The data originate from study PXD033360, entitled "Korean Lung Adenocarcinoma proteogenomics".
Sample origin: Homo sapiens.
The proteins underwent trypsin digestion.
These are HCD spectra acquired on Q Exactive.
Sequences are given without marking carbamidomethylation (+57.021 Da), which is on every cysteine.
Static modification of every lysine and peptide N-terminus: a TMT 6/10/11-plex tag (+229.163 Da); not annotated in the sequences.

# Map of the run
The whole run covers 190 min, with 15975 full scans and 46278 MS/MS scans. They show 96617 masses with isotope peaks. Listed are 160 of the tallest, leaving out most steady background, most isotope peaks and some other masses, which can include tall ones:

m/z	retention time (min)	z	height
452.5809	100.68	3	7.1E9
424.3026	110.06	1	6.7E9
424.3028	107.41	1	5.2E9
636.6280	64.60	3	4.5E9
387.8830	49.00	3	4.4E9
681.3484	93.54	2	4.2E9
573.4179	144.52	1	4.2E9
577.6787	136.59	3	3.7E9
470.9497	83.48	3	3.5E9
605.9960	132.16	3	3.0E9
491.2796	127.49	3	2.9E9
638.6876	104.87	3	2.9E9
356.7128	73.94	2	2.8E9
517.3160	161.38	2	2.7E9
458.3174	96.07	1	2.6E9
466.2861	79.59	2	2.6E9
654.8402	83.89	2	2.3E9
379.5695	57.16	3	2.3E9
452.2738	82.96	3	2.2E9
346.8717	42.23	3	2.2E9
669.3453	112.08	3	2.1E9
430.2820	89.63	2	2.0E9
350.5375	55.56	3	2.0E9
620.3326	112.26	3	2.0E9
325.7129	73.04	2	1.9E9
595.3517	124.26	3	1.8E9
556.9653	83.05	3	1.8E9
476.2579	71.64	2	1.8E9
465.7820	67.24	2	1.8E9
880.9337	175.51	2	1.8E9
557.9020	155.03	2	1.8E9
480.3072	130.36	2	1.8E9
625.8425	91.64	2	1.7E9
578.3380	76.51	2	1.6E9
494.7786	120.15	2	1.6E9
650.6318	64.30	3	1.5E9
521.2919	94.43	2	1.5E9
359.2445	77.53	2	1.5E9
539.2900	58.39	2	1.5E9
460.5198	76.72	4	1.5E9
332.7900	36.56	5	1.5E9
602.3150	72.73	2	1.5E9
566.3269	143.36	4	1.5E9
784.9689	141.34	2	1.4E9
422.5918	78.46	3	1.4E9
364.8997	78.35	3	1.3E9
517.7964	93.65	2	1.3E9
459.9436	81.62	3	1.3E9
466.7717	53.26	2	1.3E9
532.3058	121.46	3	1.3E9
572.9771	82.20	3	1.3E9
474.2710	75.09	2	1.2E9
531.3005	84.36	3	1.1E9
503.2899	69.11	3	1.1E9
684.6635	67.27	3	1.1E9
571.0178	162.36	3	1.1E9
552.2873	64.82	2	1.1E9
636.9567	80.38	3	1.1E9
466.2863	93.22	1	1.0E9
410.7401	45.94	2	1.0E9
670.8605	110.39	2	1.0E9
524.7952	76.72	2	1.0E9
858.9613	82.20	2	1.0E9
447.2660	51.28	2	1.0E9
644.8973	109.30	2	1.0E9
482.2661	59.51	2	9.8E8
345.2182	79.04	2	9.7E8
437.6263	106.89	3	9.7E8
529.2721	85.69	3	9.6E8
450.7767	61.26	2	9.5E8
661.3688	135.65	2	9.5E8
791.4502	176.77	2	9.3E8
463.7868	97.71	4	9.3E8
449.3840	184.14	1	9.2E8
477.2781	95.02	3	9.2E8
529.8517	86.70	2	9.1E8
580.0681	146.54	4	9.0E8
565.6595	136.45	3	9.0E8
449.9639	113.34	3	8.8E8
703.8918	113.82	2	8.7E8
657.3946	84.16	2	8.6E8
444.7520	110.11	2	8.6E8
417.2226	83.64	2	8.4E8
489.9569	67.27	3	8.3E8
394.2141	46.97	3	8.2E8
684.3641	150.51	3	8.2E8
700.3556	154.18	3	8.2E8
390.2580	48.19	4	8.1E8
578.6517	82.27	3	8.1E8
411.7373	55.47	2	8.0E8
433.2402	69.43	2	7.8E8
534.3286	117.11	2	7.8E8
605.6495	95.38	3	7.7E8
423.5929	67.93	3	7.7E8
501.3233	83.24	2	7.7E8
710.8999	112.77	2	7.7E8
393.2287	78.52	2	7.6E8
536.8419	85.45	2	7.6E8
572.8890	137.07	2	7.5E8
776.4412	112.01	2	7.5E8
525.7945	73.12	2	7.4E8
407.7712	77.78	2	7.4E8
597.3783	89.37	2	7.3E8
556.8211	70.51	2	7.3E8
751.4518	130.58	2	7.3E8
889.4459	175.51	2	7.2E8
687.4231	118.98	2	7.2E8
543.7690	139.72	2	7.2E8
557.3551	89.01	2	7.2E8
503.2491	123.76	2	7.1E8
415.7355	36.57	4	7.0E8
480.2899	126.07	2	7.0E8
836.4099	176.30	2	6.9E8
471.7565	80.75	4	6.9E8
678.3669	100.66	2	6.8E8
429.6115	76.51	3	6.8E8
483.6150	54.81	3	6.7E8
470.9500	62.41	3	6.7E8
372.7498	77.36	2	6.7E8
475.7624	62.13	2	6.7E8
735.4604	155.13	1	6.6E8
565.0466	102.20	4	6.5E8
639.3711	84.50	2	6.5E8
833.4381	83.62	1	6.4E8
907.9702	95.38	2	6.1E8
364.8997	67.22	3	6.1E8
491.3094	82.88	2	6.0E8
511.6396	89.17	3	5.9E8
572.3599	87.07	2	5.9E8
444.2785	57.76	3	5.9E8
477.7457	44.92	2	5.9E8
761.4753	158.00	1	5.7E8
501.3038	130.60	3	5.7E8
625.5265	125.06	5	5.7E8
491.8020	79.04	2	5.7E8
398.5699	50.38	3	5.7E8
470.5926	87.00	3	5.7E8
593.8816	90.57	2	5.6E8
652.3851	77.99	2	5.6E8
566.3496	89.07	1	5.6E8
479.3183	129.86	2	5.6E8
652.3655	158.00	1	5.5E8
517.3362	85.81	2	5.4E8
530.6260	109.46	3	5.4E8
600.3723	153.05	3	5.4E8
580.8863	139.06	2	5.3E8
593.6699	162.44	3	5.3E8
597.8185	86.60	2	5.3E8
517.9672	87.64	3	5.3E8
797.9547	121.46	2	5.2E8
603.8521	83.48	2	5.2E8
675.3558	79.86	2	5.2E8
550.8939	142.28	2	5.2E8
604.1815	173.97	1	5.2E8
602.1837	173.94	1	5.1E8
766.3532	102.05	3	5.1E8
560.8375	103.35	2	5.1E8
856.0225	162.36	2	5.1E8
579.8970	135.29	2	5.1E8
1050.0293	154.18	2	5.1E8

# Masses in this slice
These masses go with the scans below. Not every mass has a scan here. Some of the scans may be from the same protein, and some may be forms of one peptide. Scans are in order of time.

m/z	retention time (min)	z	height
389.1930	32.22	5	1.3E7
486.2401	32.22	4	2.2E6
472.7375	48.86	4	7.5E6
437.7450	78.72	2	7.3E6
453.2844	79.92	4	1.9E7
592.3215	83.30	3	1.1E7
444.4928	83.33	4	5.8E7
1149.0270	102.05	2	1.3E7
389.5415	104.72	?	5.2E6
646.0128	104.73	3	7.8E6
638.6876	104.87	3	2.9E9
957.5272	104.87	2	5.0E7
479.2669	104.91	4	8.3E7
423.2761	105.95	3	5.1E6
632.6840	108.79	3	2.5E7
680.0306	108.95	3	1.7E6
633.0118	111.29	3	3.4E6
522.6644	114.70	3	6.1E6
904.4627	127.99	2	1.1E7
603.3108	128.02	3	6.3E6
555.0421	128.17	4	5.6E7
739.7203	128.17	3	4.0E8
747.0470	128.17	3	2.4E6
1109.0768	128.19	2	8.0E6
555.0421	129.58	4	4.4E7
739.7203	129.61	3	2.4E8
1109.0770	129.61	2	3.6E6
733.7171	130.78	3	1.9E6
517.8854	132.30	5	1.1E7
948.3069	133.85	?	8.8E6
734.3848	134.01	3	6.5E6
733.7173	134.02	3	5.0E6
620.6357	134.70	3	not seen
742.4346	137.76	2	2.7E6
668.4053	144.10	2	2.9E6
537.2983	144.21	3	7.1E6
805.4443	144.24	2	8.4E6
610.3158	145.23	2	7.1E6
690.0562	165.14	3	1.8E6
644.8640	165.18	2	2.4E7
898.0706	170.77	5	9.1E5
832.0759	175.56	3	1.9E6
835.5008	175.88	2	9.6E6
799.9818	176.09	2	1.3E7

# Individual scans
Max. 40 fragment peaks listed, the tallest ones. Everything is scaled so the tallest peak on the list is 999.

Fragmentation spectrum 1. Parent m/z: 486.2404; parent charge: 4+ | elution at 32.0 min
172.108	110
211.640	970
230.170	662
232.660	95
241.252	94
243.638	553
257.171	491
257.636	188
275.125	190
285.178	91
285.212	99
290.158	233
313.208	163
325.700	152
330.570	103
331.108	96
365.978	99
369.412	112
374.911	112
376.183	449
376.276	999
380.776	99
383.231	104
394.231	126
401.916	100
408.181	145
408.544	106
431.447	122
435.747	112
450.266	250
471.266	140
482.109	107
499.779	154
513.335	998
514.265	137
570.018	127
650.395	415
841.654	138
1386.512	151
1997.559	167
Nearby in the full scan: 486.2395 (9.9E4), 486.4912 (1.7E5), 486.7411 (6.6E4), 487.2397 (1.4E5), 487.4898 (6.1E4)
Proposed sequence: M(+15.99)HEGDEGPGHHHK
Probability: 0.98
From: Protein S100-A9 (S100A9, P06702)
Peak identities: 230.170: cleaved tag, 257.171: y2 2+, 257.636: b2 2+, 275.125: HH internal, 325.700: y3 2+, 376.276: y1, 394.231: y4 2+, 408.181: b5 2+, 450.266: b2-CH4SO, 471.266: y6 2+, 499.779: y7 2+, 513.335: y2, 514.265: b2, 650.395: y3

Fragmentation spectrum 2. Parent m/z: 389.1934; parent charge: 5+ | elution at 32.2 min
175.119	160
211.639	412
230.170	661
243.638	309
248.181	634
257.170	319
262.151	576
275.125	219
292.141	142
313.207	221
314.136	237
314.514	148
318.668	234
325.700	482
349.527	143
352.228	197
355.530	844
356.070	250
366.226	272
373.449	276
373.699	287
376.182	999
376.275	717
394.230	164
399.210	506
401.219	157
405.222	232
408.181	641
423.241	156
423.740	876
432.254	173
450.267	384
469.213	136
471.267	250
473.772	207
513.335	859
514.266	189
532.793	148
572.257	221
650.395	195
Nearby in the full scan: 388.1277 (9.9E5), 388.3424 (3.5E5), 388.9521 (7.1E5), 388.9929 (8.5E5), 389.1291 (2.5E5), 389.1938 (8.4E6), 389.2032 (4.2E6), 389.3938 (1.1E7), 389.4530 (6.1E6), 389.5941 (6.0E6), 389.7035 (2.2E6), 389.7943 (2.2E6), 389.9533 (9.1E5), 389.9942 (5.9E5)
The same neutral mass as scan 1, in a different charge state and at about the same time. Shared peaks include scan 1's b5 2+, y1, y2, y2 2+, y3, y3 2+, y4 2+ and y6 2+.
Proposed sequence: M(+15.99)HEGDEGPGHHHK
Probability: 0.98
From: Protein S100-A9 (S100A9, P06702)
Peak identities: 230.170: cleaved tag, 257.170: y2 2+, 292.141: PGH internal, 314.514: y6 3+, 325.700: y3 2+, 376.275: y1, 394.230: y4 2+, 408.181: b5 2+, 450.267: b2-CH4SO, 471.267: y6 2+, 513.335: y2, 514.266: b2, 650.395: y3

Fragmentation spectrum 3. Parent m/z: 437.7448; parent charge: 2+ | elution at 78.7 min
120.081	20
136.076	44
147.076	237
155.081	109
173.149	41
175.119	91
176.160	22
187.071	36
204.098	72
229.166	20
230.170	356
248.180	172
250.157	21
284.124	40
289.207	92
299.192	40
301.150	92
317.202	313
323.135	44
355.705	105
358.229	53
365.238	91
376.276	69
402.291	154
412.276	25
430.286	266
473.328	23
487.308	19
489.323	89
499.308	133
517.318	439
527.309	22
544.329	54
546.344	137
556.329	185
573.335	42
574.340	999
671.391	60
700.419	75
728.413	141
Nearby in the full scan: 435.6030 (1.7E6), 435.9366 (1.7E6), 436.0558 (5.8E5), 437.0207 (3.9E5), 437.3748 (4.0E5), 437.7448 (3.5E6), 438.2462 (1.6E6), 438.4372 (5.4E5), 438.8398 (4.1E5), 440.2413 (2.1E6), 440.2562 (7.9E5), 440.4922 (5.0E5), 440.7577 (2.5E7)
Proposed sequence: SLSGPGQ
Probability: 0.99
From: Actin-related protein 2/3 complex subunit 3 (ARPC3, O15145)
Peak identities: 147.076: y1, 155.081: GP internal, 187.071: y2-NH3, 204.098: y2, 230.170: cleaved tag, 284.124: y3-NH3, 289.207: a1, 301.150: y3, 317.202: b1, 402.291: a2, 412.276: b2-H2O, 430.286: b2, 489.323: a3, 499.308: b3-H2O, 517.318: b3, 546.344: a4, 556.329: b4-H2O, 574.340: b4, 671.391: b5, 700.419: a6, 728.413: b6

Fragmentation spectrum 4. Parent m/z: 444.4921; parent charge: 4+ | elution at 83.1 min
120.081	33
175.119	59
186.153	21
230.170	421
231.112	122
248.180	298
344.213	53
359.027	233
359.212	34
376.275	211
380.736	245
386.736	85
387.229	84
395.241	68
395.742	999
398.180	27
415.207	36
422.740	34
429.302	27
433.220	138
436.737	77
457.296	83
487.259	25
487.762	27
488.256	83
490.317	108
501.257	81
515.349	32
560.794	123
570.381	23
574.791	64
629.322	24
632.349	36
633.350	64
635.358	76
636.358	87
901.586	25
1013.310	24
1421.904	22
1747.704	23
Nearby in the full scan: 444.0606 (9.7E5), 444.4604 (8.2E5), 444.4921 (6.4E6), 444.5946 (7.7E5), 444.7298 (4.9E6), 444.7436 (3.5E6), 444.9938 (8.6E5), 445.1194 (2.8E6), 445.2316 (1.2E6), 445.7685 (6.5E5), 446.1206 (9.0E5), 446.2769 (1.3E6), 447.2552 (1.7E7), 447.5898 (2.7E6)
Proposed sequence: EEIDREFHNK
Probability: 0.99
From: Protein LSM14 homolog A (LSM14A, Q8ND56)
Peak identities: 120.081: immonium F, 230.170: cleaved tag, 359.212: b1, 376.275: y1, 436.737: b5 2+, 488.256: b2, 490.317: y2, 501.257: b6 2+, 574.791: b7 2+

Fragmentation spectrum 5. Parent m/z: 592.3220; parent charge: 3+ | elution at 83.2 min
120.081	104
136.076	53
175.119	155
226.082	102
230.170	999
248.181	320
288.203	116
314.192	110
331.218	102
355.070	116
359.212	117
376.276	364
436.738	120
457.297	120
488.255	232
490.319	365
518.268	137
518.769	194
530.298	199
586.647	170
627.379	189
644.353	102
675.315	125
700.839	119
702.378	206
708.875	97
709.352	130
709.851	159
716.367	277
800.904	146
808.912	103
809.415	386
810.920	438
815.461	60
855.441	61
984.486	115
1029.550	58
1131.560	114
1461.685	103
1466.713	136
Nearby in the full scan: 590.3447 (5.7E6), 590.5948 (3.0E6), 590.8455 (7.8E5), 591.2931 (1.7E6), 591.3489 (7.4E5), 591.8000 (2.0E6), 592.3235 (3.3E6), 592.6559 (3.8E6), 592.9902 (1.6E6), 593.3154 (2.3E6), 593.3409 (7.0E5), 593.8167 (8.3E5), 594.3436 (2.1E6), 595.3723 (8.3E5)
The same neutral mass as scan 4, at another charge and at about the same time. Shared peaks include that scan's b1, b2, b5 2+, y1 and y2.
Proposed sequence: EEIDREFHNK
Probability: 0.99
From: Protein LSM14 homolog A (LSM14A, Q8ND56)
Peak identities: 120.081: immonium F, 230.170: cleaved tag, 314.192: y3 2+, 331.218: a1, 359.212: b1, 376.276: y1, 436.738: b5 2+, 488.255: b2, 490.319: y2, 530.298: y6 2+, 586.647: parent-NH3 3+, 627.379: y3, 644.353: y8 2+, 708.875: y9 2+, 716.367: b4, 855.441: b5-NH3, 984.486: b6-NH3, 1131.560: b7-NH3

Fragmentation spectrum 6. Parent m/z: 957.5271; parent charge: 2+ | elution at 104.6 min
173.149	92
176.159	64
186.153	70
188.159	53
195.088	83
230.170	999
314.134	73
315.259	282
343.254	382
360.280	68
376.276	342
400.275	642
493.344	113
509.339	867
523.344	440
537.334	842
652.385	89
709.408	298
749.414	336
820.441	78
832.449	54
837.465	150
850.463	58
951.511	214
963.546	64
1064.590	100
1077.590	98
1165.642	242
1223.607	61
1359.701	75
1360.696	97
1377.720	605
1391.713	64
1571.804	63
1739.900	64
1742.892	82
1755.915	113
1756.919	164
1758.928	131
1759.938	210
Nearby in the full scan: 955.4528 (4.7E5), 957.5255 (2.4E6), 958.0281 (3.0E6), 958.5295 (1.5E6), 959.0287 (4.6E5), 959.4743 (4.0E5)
Proposed sequence: LGHPDTLNQGEFK
Probability: 0.99
From: Protein S100-A9 (S100A9, P06702)
Peak identities: 195.088: GH internal, 230.170: cleaved tag, 314.134: PDT internal, 315.259: a1, 343.254: b1, 376.276: y1, 400.275: b2, 509.339: a3, 523.344: y2, 537.334: b3, 652.385: y3, 709.408: y4, 749.414: b5, 820.441: y5-NH3, 832.449: b6-H2O, 837.465: y5, 850.463: b6, 951.511: y6, 963.546: b7, 1064.590: y7, 1077.590: b8, 1165.642: y8, 1359.701: y10-H2O, 1360.696: y10-NH3, 1377.720: y10, 1391.713: b11, 1571.804: y12

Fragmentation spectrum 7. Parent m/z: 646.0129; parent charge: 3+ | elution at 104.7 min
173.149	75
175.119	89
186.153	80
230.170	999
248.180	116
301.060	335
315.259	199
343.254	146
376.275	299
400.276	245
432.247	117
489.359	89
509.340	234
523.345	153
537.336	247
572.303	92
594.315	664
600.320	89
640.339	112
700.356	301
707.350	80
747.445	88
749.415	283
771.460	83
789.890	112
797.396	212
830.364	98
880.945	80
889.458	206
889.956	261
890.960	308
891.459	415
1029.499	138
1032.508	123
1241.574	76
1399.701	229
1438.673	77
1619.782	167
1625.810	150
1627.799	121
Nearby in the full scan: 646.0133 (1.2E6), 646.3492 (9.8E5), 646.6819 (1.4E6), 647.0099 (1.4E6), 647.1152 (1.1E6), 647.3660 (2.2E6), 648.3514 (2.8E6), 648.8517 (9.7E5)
Compared with scan 6, the neutral mass is about 21.98 Da heavier. Recurring here: scan 6's b1, b2, b3, b5, y1 and y2. Moved by the same mass: that scan's y10 to 1399.701.
Proposed sequence: LGHPDTLNQGEFK with a sodium ion in place of a proton (+21.982 Da); the site is not settled
Probability: 0.90
From: Protein S100-A9 (S100A9, P06702)
Peak identities: 230.170: cleaved tag, 315.259: a1, 343.254: b1, 376.275: y1, 400.276: b2, 509.340: a3, 523.345: y2, 537.336: b3, 594.315: y8 2+, 640.339: parent-NH3 3+, 700.356: y10 2+, 707.350: b11 2+, 749.415: b5, 797.396: y12 2+, 1399.701: y10

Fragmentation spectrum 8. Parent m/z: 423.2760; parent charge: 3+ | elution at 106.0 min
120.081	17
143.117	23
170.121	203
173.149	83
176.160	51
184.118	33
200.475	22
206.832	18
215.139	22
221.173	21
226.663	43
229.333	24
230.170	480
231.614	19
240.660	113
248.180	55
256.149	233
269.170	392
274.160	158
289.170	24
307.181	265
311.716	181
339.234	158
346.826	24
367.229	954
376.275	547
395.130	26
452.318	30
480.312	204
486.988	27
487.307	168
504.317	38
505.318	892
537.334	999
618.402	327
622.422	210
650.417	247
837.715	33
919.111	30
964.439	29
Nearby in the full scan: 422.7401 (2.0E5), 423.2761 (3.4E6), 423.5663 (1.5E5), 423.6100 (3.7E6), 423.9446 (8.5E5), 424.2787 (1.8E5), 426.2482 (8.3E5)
Proposed sequence: HLGLLEK
Probability: 0.99
From: Probable U3 small nucleolar RNA-associated protein 11 (UTP11, Q9Y3A2)
Peak identities: 184.118: b1 2+, 230.170: cleaved tag, 240.660: b2 2+, 269.170: b3 2+, 339.234: a1, 367.229: b1, 376.275: y1, 452.318: a2, 480.312: b2, 487.307: y2-H2O, 505.318: y2, 537.334: b3, 618.402: y3, 622.422: a4, 650.417: b4

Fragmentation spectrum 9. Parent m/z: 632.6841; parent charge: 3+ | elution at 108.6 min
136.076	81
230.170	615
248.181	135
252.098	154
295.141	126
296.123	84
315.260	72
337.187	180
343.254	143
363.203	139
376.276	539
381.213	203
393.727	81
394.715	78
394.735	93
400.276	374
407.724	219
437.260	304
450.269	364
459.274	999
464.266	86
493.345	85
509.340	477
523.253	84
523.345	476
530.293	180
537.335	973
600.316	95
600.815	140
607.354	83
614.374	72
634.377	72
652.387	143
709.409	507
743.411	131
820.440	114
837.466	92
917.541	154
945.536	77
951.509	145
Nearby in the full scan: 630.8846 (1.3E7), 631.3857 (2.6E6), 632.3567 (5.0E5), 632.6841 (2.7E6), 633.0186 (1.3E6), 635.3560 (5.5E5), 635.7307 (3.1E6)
Against scan 6, the neutral mass is about 18.01 Da lighter. The peaks in common include scan 6's b2, b3, y1, y2, y3, y4, y5 and y6. Shifted by that mass: scan 6's b7 to 945.536.
Proposed sequence: LGHPD(-18.01)TLNQGEFK
Probability: 0.75
Runners-up: LGHPDT(-18.01)LNQGEFK (prob. 0.10)
The peaks do not settle the modification site.
From: Protein S100-A9 (S100A9, P06702)
Peak identities (top candidate): 230.170: cleaved tag, 296.123: PD(-18.01)T internal, 315.260: a1, 343.254: b1, 376.276: y1, 400.276: b2, 407.724: b6-H2O 2+, 464.266: b7-H2O 2+, 509.340: a3, 523.253: PD(-18.01)TLN internal, 523.345: y2, 530.293: b8 2+, 537.335: b3, 634.377: y3-H2O, 652.387: y3, 709.409: y4, 820.440: y5-NH3, 837.466: y5, 917.541: a7, 945.536: b7, 951.509: y6

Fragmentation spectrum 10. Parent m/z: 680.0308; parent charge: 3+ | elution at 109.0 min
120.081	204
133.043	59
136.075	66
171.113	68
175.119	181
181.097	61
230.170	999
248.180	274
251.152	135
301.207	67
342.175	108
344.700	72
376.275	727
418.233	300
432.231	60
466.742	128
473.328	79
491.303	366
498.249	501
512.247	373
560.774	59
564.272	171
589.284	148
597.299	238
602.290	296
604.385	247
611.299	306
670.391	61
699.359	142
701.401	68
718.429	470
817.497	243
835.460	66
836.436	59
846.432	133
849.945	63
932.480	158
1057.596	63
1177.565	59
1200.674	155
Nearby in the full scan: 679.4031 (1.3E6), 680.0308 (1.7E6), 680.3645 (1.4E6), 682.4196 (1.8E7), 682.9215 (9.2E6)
Proposed sequence: RN(+0.98)QSFCPTVNLDK
Probability: 0.95
From: Large ribosomal subunit protein uL15 (RPL27A, P46776)
Peak identities: 120.081: immonium F, 133.043: immonium C(cam), 230.170: cleaved tag, 251.152: b2 2+, 376.275: y1, 432.231: b5 2+, 491.303: y2, 512.247: b6 2+, 560.774: b7 2+, 602.290: b8-H2O 2+, 604.385: y3, 611.299: b8 2+, 699.359: b4-NH3, 701.401: y4-NH3, 718.429: y4, 817.497: y5, 846.432: b5-NH3

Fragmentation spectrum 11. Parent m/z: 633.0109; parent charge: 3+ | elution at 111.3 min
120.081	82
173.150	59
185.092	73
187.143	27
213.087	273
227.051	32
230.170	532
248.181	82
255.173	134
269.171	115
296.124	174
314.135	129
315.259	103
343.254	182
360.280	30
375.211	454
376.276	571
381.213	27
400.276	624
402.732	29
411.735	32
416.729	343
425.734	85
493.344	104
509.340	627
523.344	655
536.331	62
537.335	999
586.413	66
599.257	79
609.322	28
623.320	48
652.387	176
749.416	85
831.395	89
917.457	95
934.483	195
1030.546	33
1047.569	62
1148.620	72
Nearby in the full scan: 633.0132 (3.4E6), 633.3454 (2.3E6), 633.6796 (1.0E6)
Proposed sequence: LGHPDTLN(-17.03)QGEFK
Probability: 0.40
Runners-up: LGHPDTLNQ(-17.03)GEFK (prob. 0.30)
The peaks do not settle the modification site.
From: Protein S100-A9 (S100A9, P06702), if the peptide is right
Peak identities (top candidate): 120.081: immonium F, 185.092: PD-CO internal, 213.087: PD internal, 230.170: cleaved tag, 269.171: b3 2+, 296.124: PDT-H2O internal, 314.135: PDT internal, 315.259: a1, 343.254: b1, 375.211: b5 2+, 376.276: y1, 400.276: b2, 416.729: b6-H2O 2+, 425.734: b6 2+, 509.340: a3, 523.344: y2, 537.335: b3, 623.320: b10 2+, 652.387: y3, 749.416: b5, 917.457: y6-NH3, 934.483: y6, 1030.546: y7-NH3, 1047.569: y7, 1148.620: y8

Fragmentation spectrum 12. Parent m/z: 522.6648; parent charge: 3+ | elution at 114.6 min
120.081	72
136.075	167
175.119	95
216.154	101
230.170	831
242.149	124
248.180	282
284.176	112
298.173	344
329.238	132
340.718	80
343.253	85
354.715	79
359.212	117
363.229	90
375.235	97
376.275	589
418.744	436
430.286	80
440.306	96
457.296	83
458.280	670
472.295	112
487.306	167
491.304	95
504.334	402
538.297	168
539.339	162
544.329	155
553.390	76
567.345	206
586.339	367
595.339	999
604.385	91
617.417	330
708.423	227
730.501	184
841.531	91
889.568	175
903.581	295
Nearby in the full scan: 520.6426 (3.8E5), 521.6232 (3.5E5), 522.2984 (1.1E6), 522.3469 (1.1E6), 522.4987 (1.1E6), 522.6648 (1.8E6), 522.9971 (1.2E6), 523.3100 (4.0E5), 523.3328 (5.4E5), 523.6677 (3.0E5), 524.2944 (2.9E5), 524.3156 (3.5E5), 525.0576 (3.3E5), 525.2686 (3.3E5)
Proposed sequence: VQ(+0.98)HIQLLQK
Probability: 0.99
From: Fibrinogen alpha chain (FGA, P02671)
Peak identities: 230.170: cleaved tag, 242.149: IQ internal, 298.173: b3 2+, 329.238: b1, 354.715: b4 2+, 376.275: y1, 418.744: b5 2+, 430.286: a2, 458.280: b2, 487.306: y2-NH3, 504.334: y2, 567.345: a3, 595.339: b3, 617.417: y3, 708.423: b4, 730.501: y4, 841.531: y5-NH3

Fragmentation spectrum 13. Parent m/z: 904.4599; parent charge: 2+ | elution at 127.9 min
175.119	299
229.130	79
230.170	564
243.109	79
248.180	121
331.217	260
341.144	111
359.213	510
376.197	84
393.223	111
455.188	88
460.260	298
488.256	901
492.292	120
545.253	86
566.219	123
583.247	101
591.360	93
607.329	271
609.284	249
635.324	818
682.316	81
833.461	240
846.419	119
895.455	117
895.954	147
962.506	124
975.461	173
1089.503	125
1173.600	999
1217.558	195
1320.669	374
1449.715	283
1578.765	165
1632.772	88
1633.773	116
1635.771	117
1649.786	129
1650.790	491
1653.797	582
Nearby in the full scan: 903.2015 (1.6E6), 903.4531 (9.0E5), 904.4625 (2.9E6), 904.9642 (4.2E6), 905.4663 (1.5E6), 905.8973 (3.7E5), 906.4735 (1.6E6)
Proposed sequence: EEFPNENQVVFAR
Probability: 0.99
From: Endoplasmic reticulum resident protein 44 (ERP44, Q9BS26)
Peak identities: 175.119: y1, 229.130: y2-NH3, 230.170: cleaved tag, 243.109: NQ internal, 331.217: a1, 341.144: PNE internal, 359.213: b1, 376.197: y3-NH3, 393.223: y3, 455.188: PNEN internal, 460.260: a2, 488.256: b2, 492.292: y4, 583.247: PNENQ internal, 591.360: y5, 607.329: a3, 635.324: b3, 682.316: PNENQV internal, 833.461: y7, 846.419: b5, 895.455: parent-H2O 2+, 895.954: parent-NH3 2+, 962.506: y8, 975.461: b6, 1089.503: b7, 1173.600: y10, 1217.558: b8, 1320.669: y11, 1449.715: y12

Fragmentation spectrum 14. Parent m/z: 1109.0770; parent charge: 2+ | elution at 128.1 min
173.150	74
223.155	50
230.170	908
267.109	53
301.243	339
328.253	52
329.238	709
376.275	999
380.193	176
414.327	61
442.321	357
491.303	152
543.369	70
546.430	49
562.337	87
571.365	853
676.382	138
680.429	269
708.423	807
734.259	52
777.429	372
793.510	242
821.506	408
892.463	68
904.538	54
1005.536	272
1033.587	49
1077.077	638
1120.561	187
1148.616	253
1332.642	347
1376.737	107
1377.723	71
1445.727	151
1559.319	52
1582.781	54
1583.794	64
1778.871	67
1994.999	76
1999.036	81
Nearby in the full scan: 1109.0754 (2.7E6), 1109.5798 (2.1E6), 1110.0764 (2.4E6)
Proposed sequence: VIEHIM(+15.99)EDLDTNADK
Probability: 0.99
From: Protein S100-A9 (S100A9, P06702)
Peak identities: 230.170: cleaved tag, 267.109: EH internal, 301.243: a1, 329.238: b1, 376.275: y1, 380.193: IEH internal, 414.327: a2, 442.321: b2, 491.303: y2, 543.369: a3, 562.337: y3, 571.365: b3, 676.382: y4, 680.429: a4, 708.423: b4, 777.429: y5, 793.510: a5, 821.506: b5, 892.463: y6, 904.538: b6-CH4SO, 1005.536: y7, 1033.587: b7-CH4SO, 1077.077: parent-CH4SO 2+, 1120.561: y8, 1148.616: b8-CH4SO, 1332.642: y10-CH4SO, 1445.727: y11-CH4SO, 1582.781: y12-CH4SO, 1583.794: y12-CH4SO isotope

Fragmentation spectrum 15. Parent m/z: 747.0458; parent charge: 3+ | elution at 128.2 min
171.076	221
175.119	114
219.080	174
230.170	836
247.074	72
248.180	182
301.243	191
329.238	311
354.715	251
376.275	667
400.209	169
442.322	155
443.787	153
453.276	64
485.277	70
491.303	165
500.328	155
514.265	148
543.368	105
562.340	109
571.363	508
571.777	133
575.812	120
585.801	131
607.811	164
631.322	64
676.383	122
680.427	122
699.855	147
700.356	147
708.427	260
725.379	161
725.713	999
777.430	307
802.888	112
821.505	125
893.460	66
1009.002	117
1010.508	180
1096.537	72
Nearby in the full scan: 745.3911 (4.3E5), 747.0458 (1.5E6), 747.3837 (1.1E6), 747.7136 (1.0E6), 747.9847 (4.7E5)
Relative to scan 14, the neutral mass is about 21.98 Da heavier. Recurring here: that scan's b3, b4, b5, y1, y2, y3, y4 and y5.
Proposed sequence: VIEHIM(+15.99)EDLDTNADK and a sodium ion in place of a proton (+21.982 Da), position not fixed by the fragments
Probability: 0.90
From: Protein S100-A9 (S100A9, P06702)
Peak identities: 230.170: cleaved tag, 301.243: a1, 329.238: b1, 354.715: b4 2+, 376.275: y1, 442.322: b2, 491.303: y2, 514.265: y7 2+, 543.368: a3, 562.340: y3, 571.363: b3, 571.777: y8 2+, 676.383: y4, 680.427: a4, 708.427: b4, 725.713: parent-CH4SO 3+, 777.430: y5, 821.505: b5

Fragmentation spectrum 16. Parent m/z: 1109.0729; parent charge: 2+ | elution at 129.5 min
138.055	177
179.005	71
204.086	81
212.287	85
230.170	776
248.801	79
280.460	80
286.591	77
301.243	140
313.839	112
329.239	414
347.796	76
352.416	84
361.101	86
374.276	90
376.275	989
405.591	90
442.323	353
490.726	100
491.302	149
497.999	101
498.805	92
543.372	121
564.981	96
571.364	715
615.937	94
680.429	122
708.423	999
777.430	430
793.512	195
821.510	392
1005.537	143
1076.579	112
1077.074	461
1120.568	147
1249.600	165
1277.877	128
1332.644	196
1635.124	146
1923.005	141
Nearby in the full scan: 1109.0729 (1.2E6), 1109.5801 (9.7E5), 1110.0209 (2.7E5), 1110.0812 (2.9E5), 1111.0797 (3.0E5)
The same precursor as scan 14. The peaks in common include that scan's b3, b4, b5, y1, y2, y5, y7 and y8.
Proposed sequence: VIEHIM(+15.99)EDLDTNADK
Probability: 0.99
From: Protein S100-A9 (S100A9, P06702)
Peak identities: 230.170: cleaved tag, 301.243: a1, 329.239: b1, 376.275: y1, 442.323: b2, 491.302: y2, 543.372: a3, 571.364: b3, 680.429: a4, 708.423: b4, 777.430: y5, 793.512: a5, 821.510: b5, 1005.537: y7, 1077.074: parent-CH4SO 2+, 1120.568: y8, 1249.600: y9, 1332.644: y10-CH4SO

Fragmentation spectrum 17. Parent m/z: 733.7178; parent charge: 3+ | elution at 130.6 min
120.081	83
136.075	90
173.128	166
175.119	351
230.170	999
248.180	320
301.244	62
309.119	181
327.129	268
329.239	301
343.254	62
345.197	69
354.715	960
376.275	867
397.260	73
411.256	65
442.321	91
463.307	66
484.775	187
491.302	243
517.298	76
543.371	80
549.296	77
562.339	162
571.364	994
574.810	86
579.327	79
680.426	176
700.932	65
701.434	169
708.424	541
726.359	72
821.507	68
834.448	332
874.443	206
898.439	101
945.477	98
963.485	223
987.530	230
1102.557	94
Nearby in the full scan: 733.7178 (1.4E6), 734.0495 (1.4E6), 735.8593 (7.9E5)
Compared with scan 16, this peptide measures about 18.00 Da lighter. The peaks in common include scan 16's b1, b2, b3, b4, b5, y1 and y2. Shifted by that mass: that scan's y7 to 987.530, y8 to 1102.557.
Proposed sequence: VIEHIM(+15.99)EDLD(-18.01)TNADK
Probability: 0.80
Runners-up: VIEHIM(+15.99)EDLDT(-18.01)NADK (prob. 0.05)
The peaks do not settle the modification site.
From: Protein S100-A9 (S100A9, P06702)
Peak identities (top candidate): 230.170: cleaved tag, 301.244: a1, 329.239: b1, 354.715: b4 2+, 376.275: y1, 411.256: b5 2+, 442.321: b2, 484.775: b6 2+, 491.302: y2, 543.371: a3, 549.296: b7 2+, 562.339: y3, 571.364: b3, 680.426: a4, 708.424: b4, 821.507: b5, 874.443: y6, 987.530: y7, 1102.557: y8

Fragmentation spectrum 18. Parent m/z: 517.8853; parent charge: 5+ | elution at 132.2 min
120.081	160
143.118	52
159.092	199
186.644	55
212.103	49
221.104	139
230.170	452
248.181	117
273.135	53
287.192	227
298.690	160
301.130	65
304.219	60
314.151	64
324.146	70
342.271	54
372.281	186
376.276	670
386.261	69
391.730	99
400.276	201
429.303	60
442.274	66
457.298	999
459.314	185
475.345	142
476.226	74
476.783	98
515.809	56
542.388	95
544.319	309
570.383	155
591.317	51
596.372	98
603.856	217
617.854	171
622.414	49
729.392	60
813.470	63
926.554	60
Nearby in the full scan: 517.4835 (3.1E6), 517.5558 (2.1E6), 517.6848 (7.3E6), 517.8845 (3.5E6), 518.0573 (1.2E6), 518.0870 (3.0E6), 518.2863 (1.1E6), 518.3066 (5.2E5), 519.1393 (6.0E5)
Proposed sequence: GIGIENIHYLNDGLWHM(+15.99)K selected as M+1
Probability: 0.50
From: Malignant T-cell-amplified sequence 1 (MCTS1, Q9ULC4) (or a close relative), if the peptide is right
Peak identities: 159.092: immonium W, 230.170: cleaved tag, 273.135: HY-CO internal, 287.192: b1, 301.130: HY internal, 324.146: WH internal, 372.281: a2, 376.276: y1, 400.276: b2, 429.303: a3, 457.298: b3, 459.314: y2-CH4SO, 542.388: a4, 570.383: b4, 596.372: y3-CH4SO, 813.470: b6, 926.554: b7

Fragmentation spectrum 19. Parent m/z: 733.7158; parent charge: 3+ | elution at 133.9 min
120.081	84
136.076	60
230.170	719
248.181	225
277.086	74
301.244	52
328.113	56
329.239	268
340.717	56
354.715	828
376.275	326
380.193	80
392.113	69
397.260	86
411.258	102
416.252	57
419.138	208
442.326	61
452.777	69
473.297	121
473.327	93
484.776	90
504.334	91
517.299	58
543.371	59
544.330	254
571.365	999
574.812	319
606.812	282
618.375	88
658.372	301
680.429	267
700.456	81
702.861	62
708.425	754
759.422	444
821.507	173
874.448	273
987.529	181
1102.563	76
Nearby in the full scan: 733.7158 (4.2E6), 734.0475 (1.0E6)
Against scan 16, the neutral mass is about 18.01 Da lighter. Recurring here: that scan's b1, b2, b3, b4, b5 and y1. Shifted by that mass: that scan's y2 to 473.297, y5 to 759.422, y7 to 987.529, y8 to 1102.563.
Proposed sequence: VIEHIM(+15.99)EDLDTNAD(-18.01)K
Probability: 0.90
From: Protein S100-A9 (S100A9, P06702)
Peak identities: 230.170: cleaved tag, 277.086: M(+15.99)E internal, 301.244: a1, 329.239: b1, 354.715: b4 2+, 376.275: y1, 380.193: IEH internal, 392.113: M(+15.99)ED internal, 411.258: b5 2+, 442.326: b2, 473.297: y2, 484.776: b6 2+, 543.371: a3, 544.330: y3, 571.365: b3, 606.812: b8 2+, 658.372: y4, 680.429: a4, 708.425: b4, 759.422: y5, 821.507: b5, 874.448: y6, 987.529: y7, 1102.563: y8

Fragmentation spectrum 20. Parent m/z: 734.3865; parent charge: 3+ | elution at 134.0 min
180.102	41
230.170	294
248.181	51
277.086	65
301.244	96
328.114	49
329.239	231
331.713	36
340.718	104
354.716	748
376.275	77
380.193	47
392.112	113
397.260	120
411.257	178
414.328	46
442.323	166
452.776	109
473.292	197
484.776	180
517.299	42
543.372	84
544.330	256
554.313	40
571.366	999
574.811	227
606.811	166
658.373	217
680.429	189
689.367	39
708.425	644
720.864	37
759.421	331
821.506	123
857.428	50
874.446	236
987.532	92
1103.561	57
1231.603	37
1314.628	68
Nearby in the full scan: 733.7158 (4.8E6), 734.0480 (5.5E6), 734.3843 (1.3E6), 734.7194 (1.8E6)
Against scan 16, this peptide measures about 15.99 Da lighter. Recurring here: scan 16's b1, b2, b3, b4, b5 and y1.
Proposed sequence: VIEHIMEDLDTNADK
Probability: 0.90
From: Protein S100-A9 (S100A9, P06702)
Peak identities: 230.170: cleaved tag, 301.244: a1, 329.239: b1, 354.716: b4 2+, 376.275: y1, 380.193: IEH internal, 411.257: b5 2+, 414.328: a2, 442.323: b2, 473.292: y2-H2O, 543.372: a3, 544.330: y3-H2O, 571.366: b3, 658.373: y4-H2O, 680.429: a4, 708.425: b4, 759.421: y5-H2O, 821.506: b5, 874.446: y6-H2O, 987.532: y7-H2O, 1231.603: y9-H2O

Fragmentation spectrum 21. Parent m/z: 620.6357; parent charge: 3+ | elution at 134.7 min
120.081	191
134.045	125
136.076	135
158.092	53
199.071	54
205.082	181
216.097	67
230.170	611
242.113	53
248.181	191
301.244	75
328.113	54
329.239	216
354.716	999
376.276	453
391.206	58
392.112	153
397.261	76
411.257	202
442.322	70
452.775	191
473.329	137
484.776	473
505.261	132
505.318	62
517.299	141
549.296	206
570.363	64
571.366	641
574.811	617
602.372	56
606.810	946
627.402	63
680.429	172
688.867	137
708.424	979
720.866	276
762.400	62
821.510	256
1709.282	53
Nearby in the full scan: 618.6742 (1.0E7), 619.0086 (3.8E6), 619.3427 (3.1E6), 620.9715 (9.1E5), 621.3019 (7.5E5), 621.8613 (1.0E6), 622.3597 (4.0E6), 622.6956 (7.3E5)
Against scan 16, the neutral mass is about 357.25 Da lighter. Recurring here: that scan's b1, b2, b3, b4 and b5.
Proposed sequence: VIEHIM(+15.99)EDLDTNAD
Probability: 0.99
From: Protein S100-A9 (S100A9, P06702)
Peak identities: 134.045: y1, 205.082: y2, 216.097: TN internal, 230.170: cleaved tag, 301.244: a1, 329.239: b1, 354.716: b4 2+, 392.112: M(+15.99)ED internal, 411.257: b5 2+, 442.322: b2, 484.776: b6 2+, 549.296: b7 2+, 571.366: b3, 606.810: b8 2+, 680.429: a4, 708.424: b4, 720.866: b10 2+, 821.510: b5

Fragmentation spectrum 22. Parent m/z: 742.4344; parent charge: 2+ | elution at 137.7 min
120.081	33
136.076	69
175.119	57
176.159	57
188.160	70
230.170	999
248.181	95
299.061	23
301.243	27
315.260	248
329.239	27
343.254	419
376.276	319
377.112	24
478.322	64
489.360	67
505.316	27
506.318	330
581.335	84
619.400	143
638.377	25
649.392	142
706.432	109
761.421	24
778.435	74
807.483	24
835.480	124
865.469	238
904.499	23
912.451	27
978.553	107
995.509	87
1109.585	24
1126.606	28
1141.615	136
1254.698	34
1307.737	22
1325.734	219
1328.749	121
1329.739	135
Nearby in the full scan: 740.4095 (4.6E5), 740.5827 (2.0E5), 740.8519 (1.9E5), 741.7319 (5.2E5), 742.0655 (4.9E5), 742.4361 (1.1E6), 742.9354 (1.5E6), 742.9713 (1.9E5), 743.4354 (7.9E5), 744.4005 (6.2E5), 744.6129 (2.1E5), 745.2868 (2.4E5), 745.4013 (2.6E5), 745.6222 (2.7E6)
Proposed sequence: LYISECLK
Probability: 0.99
From: Actin-related protein 2/3 complex subunit 3 (ARPC3, O15145)
Peak identities: 136.076: immonium Y, 230.170: cleaved tag, 315.260: a1, 343.254: b1, 376.276: y1, 377.112: SEC internal, 478.322: a2, 489.360: y2, 506.318: b2, 619.400: b3, 649.392: y3, 706.432: b4, 778.435: y4, 807.483: a5, 835.480: b5, 865.469: y5, 978.553: y6, 995.509: b6, 1141.615: y7

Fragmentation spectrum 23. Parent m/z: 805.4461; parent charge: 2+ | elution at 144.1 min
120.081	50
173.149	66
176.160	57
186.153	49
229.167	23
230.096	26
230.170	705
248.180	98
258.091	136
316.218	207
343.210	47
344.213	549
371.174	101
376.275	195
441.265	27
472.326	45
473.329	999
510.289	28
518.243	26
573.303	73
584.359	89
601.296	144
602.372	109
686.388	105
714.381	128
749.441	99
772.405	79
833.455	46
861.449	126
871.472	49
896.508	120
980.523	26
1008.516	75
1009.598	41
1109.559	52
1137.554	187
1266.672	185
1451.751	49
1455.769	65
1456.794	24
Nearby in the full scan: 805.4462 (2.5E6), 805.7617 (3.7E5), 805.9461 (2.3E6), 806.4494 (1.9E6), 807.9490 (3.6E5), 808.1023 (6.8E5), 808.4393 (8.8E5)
Proposed sequence: NPCIFFEPK
Probability: 0.99
From: 2-oxoisovalerate dehydrogenase subunit beta, mitochondrial (BCKDHB, P21953)
Peak identities: 120.081: immonium F, 230.096: PC-CO internal, 230.170: cleaved tag, 258.091: PC internal, 316.218: a1, 344.213: b1, 371.174: PCI internal, 376.275: y1, 441.265: b2, 473.329: y2, 518.243: PCIF internal, 573.303: a3, 584.359: y3-H2O, 601.296: b3, 602.372: y3, 686.388: a4, 714.381: b4, 749.441: y4, 833.455: a5, 861.449: b5, 896.508: y5, 980.523: a6, 1008.516: b6, 1009.598: y6, 1109.559: a7, 1137.554: b7, 1266.672: y8

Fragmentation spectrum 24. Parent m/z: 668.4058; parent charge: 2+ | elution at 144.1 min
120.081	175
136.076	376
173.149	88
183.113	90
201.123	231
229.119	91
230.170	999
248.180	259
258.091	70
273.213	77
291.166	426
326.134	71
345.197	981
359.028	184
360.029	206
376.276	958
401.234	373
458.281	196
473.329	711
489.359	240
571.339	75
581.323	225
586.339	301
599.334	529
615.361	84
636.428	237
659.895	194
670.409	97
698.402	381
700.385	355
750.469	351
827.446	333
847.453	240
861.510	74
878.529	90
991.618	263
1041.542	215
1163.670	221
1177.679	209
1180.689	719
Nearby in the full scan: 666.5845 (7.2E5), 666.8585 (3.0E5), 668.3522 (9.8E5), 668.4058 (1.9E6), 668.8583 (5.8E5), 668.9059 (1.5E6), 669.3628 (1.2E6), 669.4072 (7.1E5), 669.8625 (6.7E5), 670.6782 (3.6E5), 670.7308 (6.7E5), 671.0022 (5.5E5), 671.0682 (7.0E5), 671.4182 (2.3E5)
Proposed sequence: DLQNFLK
Probability: 0.99
From: Protein S100-A9 (S100A9, P06702)
Peak identities: 120.081: immonium F, 230.170: cleaved tag, 345.197: b1, 376.276: y1, 458.281: b2, 489.359: y2, 586.339: b3, 636.428: y3, 659.895: parent-NH3 2+, 700.385: b4, 750.469: y4, 847.453: b5, 861.510: y5-NH3, 878.529: y5, 991.618: y6

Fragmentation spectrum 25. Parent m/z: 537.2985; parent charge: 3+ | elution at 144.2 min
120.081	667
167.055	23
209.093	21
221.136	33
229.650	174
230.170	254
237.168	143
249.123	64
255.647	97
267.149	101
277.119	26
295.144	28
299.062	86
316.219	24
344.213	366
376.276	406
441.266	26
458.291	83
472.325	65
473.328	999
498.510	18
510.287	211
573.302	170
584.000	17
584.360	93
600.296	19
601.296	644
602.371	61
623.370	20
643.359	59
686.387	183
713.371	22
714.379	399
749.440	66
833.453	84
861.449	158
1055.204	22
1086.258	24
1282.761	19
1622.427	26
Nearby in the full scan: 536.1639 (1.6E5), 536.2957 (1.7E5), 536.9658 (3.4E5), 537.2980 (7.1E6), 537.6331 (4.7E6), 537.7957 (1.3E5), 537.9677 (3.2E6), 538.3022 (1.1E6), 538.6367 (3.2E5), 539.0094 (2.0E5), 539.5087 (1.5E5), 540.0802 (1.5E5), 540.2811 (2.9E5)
Same neutral mass as scan 23, in a different charge state and at about the same time. Shared peaks include that scan's b2, b3, b4, b5, y1, y2, y3 and y4.
Proposed sequence: NPCIFFEPK
Probability: 0.99
From: 2-oxoisovalerate dehydrogenase subunit beta, mitochondrial (BCKDHB, P21953)
Peak identities: 120.081: immonium F, 230.170: cleaved tag, 237.168: y2 2+, 249.123: FE-CO internal, 267.149: FF-CO internal, 277.119: FE internal, 295.144: FF internal, 316.219: a1, 344.213: b1, 376.276: y1, 441.266: b2, 473.328: y2, 573.302: a3, 584.360: y3-H2O, 601.296: b3, 602.371: y3, 686.387: a4, 714.379: b4, 749.440: y4, 833.453: a5, 861.449: b5

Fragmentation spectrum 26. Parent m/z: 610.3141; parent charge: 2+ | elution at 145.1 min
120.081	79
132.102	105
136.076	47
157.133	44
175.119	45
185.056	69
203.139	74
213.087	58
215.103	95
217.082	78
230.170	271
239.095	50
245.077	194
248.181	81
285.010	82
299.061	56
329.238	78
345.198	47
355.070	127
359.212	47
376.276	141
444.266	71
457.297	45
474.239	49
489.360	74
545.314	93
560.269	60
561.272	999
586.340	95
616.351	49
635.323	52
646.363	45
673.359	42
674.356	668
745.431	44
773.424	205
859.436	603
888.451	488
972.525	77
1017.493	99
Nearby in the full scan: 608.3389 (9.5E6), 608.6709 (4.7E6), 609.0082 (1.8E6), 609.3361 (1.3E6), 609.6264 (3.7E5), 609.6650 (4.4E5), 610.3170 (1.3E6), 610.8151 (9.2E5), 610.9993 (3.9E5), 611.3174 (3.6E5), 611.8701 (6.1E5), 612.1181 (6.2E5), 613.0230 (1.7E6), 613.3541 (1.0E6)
Proposed sequence: DTDIVDEAI
Probability: 0.99
From: Actin-related protein 2/3 complex subunit 3 (ARPC3, O15145)
Peak identities: 132.102: y1, 203.139: y2, 215.103: VD internal, 217.082: TD internal, 230.170: cleaved tag, 245.077: DE internal, 345.198: b1, 561.272: b3, 646.363: a4, 674.356: b4, 745.431: a5, 773.424: b5, 888.451: b6, 1017.493: b7

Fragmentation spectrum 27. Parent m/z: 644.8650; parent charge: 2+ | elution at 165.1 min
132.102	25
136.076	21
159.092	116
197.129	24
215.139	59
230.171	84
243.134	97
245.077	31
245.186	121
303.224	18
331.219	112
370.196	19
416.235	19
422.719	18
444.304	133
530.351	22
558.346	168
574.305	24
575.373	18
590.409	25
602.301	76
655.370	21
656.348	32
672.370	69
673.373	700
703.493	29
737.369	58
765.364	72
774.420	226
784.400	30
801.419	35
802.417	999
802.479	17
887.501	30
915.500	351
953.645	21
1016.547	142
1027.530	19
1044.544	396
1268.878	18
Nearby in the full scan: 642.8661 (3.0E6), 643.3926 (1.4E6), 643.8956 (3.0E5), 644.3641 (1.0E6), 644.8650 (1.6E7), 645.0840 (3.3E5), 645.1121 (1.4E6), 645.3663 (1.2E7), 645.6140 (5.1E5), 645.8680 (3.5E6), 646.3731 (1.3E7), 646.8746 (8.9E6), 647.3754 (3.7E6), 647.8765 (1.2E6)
Proposed sequence: TLNDELEII
Probability: 0.99
From: 60 kDa heat shock protein, mitochondrial (HSPD1, P10809)
Peak identities: 132.102: y1, 215.139: EL-CO internal, 230.171: cleaved tag, 243.134: EL internal, 245.077: DE internal, 245.186: y2, 303.224: a1, 331.219: b1, 444.304: b2, 530.351: a3, 558.346: b3, 656.348: b4-NH3, 673.373: b4, 774.420: a5, 784.400: b5-H2O, 802.417: b5, 887.501: a6, 915.500: b6, 1016.547: a7, 1044.544: b7

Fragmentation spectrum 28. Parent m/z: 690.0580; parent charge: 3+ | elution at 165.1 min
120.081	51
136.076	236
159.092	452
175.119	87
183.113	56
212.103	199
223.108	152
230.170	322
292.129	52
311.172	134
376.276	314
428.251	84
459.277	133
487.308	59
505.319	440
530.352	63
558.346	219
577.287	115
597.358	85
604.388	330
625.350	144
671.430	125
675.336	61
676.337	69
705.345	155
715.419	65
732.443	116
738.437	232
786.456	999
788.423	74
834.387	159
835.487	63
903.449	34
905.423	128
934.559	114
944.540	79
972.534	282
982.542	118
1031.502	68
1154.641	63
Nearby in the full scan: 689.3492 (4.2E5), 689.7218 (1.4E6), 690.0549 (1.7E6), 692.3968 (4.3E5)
Proposed sequence: TQVLDWISYQVEK selected as M+1
Probability: 0.99
From: ETS-related transcription factor Elf-3 (ELF3, P78545)
Peak identities: 136.076: immonium Y, 159.092: immonium W, 230.170: cleaved tag, 292.129: YQ internal, 376.276: y1, 459.277: b2, 487.308: y2-H2O, 505.319: y2, 530.352: a3, 558.346: b3, 604.388: y3, 671.430: b4, 715.419: y4-NH3, 732.443: y4, 786.456: b5, 944.540: a6, 972.534: b6, 982.542: y6, 1154.641: b8-H2O

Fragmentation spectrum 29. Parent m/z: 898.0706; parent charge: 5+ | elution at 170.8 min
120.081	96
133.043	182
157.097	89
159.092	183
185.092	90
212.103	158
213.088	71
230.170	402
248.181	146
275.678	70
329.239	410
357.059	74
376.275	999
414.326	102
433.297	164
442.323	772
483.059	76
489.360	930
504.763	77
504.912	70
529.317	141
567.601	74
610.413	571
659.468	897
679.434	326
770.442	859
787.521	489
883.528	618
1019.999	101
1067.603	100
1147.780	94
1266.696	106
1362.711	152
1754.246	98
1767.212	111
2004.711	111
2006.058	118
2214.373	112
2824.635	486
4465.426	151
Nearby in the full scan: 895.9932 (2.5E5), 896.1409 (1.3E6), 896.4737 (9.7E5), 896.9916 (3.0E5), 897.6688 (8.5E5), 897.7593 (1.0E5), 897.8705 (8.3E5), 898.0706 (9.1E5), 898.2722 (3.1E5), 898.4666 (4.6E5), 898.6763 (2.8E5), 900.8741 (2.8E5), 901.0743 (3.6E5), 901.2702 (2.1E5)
Proposed sequence: VIPACLPSPNYVVADRTECFITGWGETQGTFGAGLLK selected as M+3
Probability: 0.80
Runners-up: VIPACLPSPN(+0.98)YVVADRTECFITGWGETQGTFGAGLLK selected as M+2 (prob. 0.05)
A deamidated peptide is hard to tell from a heavier isotope of the unmodified one.
From: Plasminogen (PLG, P00747)
Peak identities (top candidate): 120.081: immonium F, 133.043: immonium C(cam), 157.097: PS-CO internal, 159.092: immonium W, 185.092: PS internal, 212.103: PN internal, 230.170: cleaved tag, 329.239: b1, 376.275: y1, 414.326: a2, 442.323: b2, 489.360: y2, 610.413: b4, 659.468: y4, 770.442: b5, 787.521: y6, 883.528: b6, 1067.603: b8

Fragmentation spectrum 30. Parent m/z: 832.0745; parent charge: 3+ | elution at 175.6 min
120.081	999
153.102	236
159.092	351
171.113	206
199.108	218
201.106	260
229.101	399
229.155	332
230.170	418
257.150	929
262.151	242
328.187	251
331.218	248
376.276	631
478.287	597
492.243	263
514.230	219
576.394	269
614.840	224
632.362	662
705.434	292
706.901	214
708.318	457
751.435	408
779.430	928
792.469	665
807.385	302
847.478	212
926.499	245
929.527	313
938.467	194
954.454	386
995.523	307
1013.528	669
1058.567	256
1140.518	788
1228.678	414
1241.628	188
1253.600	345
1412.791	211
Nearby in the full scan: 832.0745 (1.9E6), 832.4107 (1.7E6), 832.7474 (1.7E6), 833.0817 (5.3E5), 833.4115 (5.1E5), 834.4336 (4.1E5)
Proposed sequence: TFPGFFSPMLGEFVSETESR
Probability: 0.99
From: Fibrinogen alpha chain (FGA, P02671)
Peak identities: 120.081: immonium F, 171.113: LG internal, 201.106: PM-CO internal, 229.101: PM internal, 230.170: cleaved tag, 262.151: y2, 331.218: b1, 478.287: b2, 492.243: y4, 632.362: b4, 708.318: y6, 751.435: a5, 779.430: b5, 807.385: y7, 926.499: b6, 954.454: y8, 995.523: b7-H2O, 1013.528: b7, 1140.518: y10, 1241.628: b9, 1253.600: y11

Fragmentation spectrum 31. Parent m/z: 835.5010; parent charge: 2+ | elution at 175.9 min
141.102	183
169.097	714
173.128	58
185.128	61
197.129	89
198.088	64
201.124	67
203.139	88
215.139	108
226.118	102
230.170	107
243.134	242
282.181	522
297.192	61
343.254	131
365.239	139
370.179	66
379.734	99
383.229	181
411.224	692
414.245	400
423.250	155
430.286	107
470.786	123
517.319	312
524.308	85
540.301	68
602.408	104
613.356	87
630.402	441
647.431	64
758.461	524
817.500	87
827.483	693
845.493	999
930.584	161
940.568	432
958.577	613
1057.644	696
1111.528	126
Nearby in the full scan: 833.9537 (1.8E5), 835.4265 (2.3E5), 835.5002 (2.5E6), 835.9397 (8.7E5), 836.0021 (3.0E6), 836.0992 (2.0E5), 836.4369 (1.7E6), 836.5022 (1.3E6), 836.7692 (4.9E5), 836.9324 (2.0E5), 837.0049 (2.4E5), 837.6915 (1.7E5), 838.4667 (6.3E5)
Proposed sequence: ISSIQSIVPALEIA
Probability: 0.99
From: 60 kDa heat shock protein, mitochondrial (HSPD1, P10809)
Peak identities: 141.102: PA-CO internal, 169.097: PA internal, 173.128: SI-CO internal, 185.128: y2-H2O, 197.129: VP internal, 201.124: SI internal, 203.139: y2, 215.139: LE-CO internal, 230.170: cleaved tag, 243.134: LE internal, 282.181: PAL internal, 343.254: b1, 411.224: PALE internal, 430.286: b2, 517.319: b3, 524.308: PALEI internal, 602.408: a4, 613.356: y6, 630.402: b4, 758.461: b5, 817.500: a6, 827.483: b6-H2O, 845.493: b6, 930.584: a7, 940.568: b7-H2O, 958.577: b7, 1057.644: b8

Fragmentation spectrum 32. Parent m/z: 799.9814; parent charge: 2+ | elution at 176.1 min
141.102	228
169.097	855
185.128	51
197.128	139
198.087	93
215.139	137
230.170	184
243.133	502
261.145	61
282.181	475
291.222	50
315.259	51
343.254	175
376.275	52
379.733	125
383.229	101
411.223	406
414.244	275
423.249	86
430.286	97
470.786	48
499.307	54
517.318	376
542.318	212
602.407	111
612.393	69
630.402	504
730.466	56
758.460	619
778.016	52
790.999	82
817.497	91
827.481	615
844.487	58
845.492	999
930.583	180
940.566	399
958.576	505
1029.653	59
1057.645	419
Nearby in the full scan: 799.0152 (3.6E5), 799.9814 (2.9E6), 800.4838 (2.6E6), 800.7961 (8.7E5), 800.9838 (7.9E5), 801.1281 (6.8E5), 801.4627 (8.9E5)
Against scan 31, the neutral mass is about 71.04 Da lighter. Recurring here: that scan's b1, b2, b3, b4, b5, b6, b7 and b8. Shifted by that mass: scan 31's y6 to 542.318 (y5 here).
Proposed sequence: ISSIQSIVPALEI
Probability: 0.99
From: 60 kDa heat shock protein, mitochondrial (HSPD1, P10809)
Peak identities: 141.102: PA-CO internal, 169.097: PA internal, 185.128: AL internal, 197.128: VP internal, 230.170: cleaved tag, 243.133: y2-H2O, 261.145: y2, 282.181: PAL internal, 315.259: a1, 343.254: b1, 411.223: PALE internal, 430.286: b2, 499.307: b3-H2O, 517.318: b3, 542.318: y5, 602.407: a4, 612.393: b4-H2O, 630.402: b4, 730.466: a5, 758.460: b5, 817.497: a6, 827.481: b6-H2O, 845.492: b6, 930.583: a7, 940.566: b7-H2O, 958.576: b7, 1029.653: a8, 1057.645: b8

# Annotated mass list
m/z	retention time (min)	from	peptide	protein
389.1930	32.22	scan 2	M(+15.99)HEGDEGPGHHHK	S100A9
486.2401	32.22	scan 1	M(+15.99)HEGDEGPGHHHK	S100A9
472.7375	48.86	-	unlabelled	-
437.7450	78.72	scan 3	SLSGPGQ	ARPC3
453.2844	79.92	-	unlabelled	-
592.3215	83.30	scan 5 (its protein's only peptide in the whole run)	EEIDREFHNK	LSM14A (rests on one peptide)
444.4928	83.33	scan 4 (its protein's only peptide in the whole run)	EEIDREFHNK	LSM14A (rests on one peptide)
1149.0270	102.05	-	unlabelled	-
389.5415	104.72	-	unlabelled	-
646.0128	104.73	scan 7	LGHPDTLNQGEFK with a sodium ion in place of a proton (+21.982 Da) (unlocalised)	S100A9
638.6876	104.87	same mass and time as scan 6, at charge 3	LGHPDTLNQGEFK	S100A9
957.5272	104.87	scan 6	LGHPDTLNQGEFK	S100A9
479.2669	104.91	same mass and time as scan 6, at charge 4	LGHPDTLNQGEFK	S100A9
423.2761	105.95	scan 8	HLGLLEK	UTP11
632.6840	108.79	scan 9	LGHPD(-18.01)TLNQGEFK (site uncertain)	S100A9
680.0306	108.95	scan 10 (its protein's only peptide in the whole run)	RN(+0.98)QSFCPTVNLDK	RPL27A (rests on one peptide)
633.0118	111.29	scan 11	LGHPDTLN(-17.03)QGEFK (only a guess)	S100A9, if the peptide is right
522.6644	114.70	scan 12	VQ(+0.98)HIQLLQK	FGA
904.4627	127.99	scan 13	EEFPNENQVVFAR	ERP44
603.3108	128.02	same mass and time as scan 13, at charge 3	EEFPNENQVVFAR	ERP44
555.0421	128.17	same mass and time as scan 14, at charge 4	VIEHIM(+15.99)EDLDTNADK	S100A9
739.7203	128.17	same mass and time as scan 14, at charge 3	VIEHIM(+15.99)EDLDTNADK	S100A9
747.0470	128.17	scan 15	VIEHIM(+15.99)EDLDTNADK with a sodium ion in place of a proton (+21.982 Da); the site is not settled	S100A9
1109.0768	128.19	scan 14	VIEHIM(+15.99)EDLDTNADK	S100A9
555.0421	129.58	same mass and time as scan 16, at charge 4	VIEHIM(+15.99)EDLDTNADK	S100A9
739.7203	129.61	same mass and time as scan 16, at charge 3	VIEHIM(+15.99)EDLDTNADK	S100A9
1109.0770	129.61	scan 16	VIEHIM(+15.99)EDLDTNADK	S100A9
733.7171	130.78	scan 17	VIEHIM(+15.99)EDLD(-18.01)TNADK (site uncertain)	S100A9
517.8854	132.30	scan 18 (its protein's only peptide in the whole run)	GIGIENIHYLNDGLWHM(+15.99)K selected as M+1 (only a guess)	MCTS1 (or a close relative), if the peptide is right (rests on one peptide)
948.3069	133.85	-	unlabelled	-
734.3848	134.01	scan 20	VIEHIMEDLDTNADK	S100A9
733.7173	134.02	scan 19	VIEHIM(+15.99)EDLDTNAD(-18.01)K	S100A9
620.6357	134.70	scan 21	VIEHIM(+15.99)EDLDTNAD	S100A9
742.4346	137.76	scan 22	LYISECLK	ARPC3
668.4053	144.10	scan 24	DLQNFLK	S100A9
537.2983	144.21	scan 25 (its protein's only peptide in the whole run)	NPCIFFEPK	BCKDHB (rests on one peptide)
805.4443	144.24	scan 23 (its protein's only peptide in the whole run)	NPCIFFEPK	BCKDHB (rests on one peptide)
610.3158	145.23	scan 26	DTDIVDEAI	ARPC3
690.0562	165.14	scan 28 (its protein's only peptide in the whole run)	TQVLDWISYQVEK selected as M+1	ELF3 (rests on one peptide)
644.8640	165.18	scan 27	TLNDELEII	HSPD1
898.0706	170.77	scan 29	VIPACLPSPNYVVADRTECFITGWGETQGTFGAGLLK selected as M+3 (uncertain)	PLG
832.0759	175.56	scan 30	TFPGFFSPMLGEFVSETESR	FGA
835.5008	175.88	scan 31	ISSIQSIVPALEIA	HSPD1
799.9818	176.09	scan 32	ISSIQSIVPALEI	HSPD1

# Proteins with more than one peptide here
- Scans 1, 2, 6, 7, 9, 14, 15, 16, 17, 19, 20, 21 and 24: 5 peptides of Protein S100-A9 (S100A9, P06702). These scans cover residues 26-38, 44-50, 58-72 and 94-106 of its 114 residues. Scan 11 may belong here too.
- Scans 3, 22 and 26: 3 peptides of Actin-related protein 2/3 complex subunit 3 (ARPC3, O15145). These scans cover residues 38-46, 73-80 and 172-178 of its 178 residues.
- Scans 12 and 30: 2 peptides of Fibrinogen alpha chain (FGA, P02671). These scans cover residues 149-157 and 528-547 of its 866 residues.
- Scans 27, 31 and 32: 3 peptides of 60 kDa heat shock protein, mitochondrial (HSPD1, P10809). These scans cover residues 206-214 and 251-264 of its 573 residues.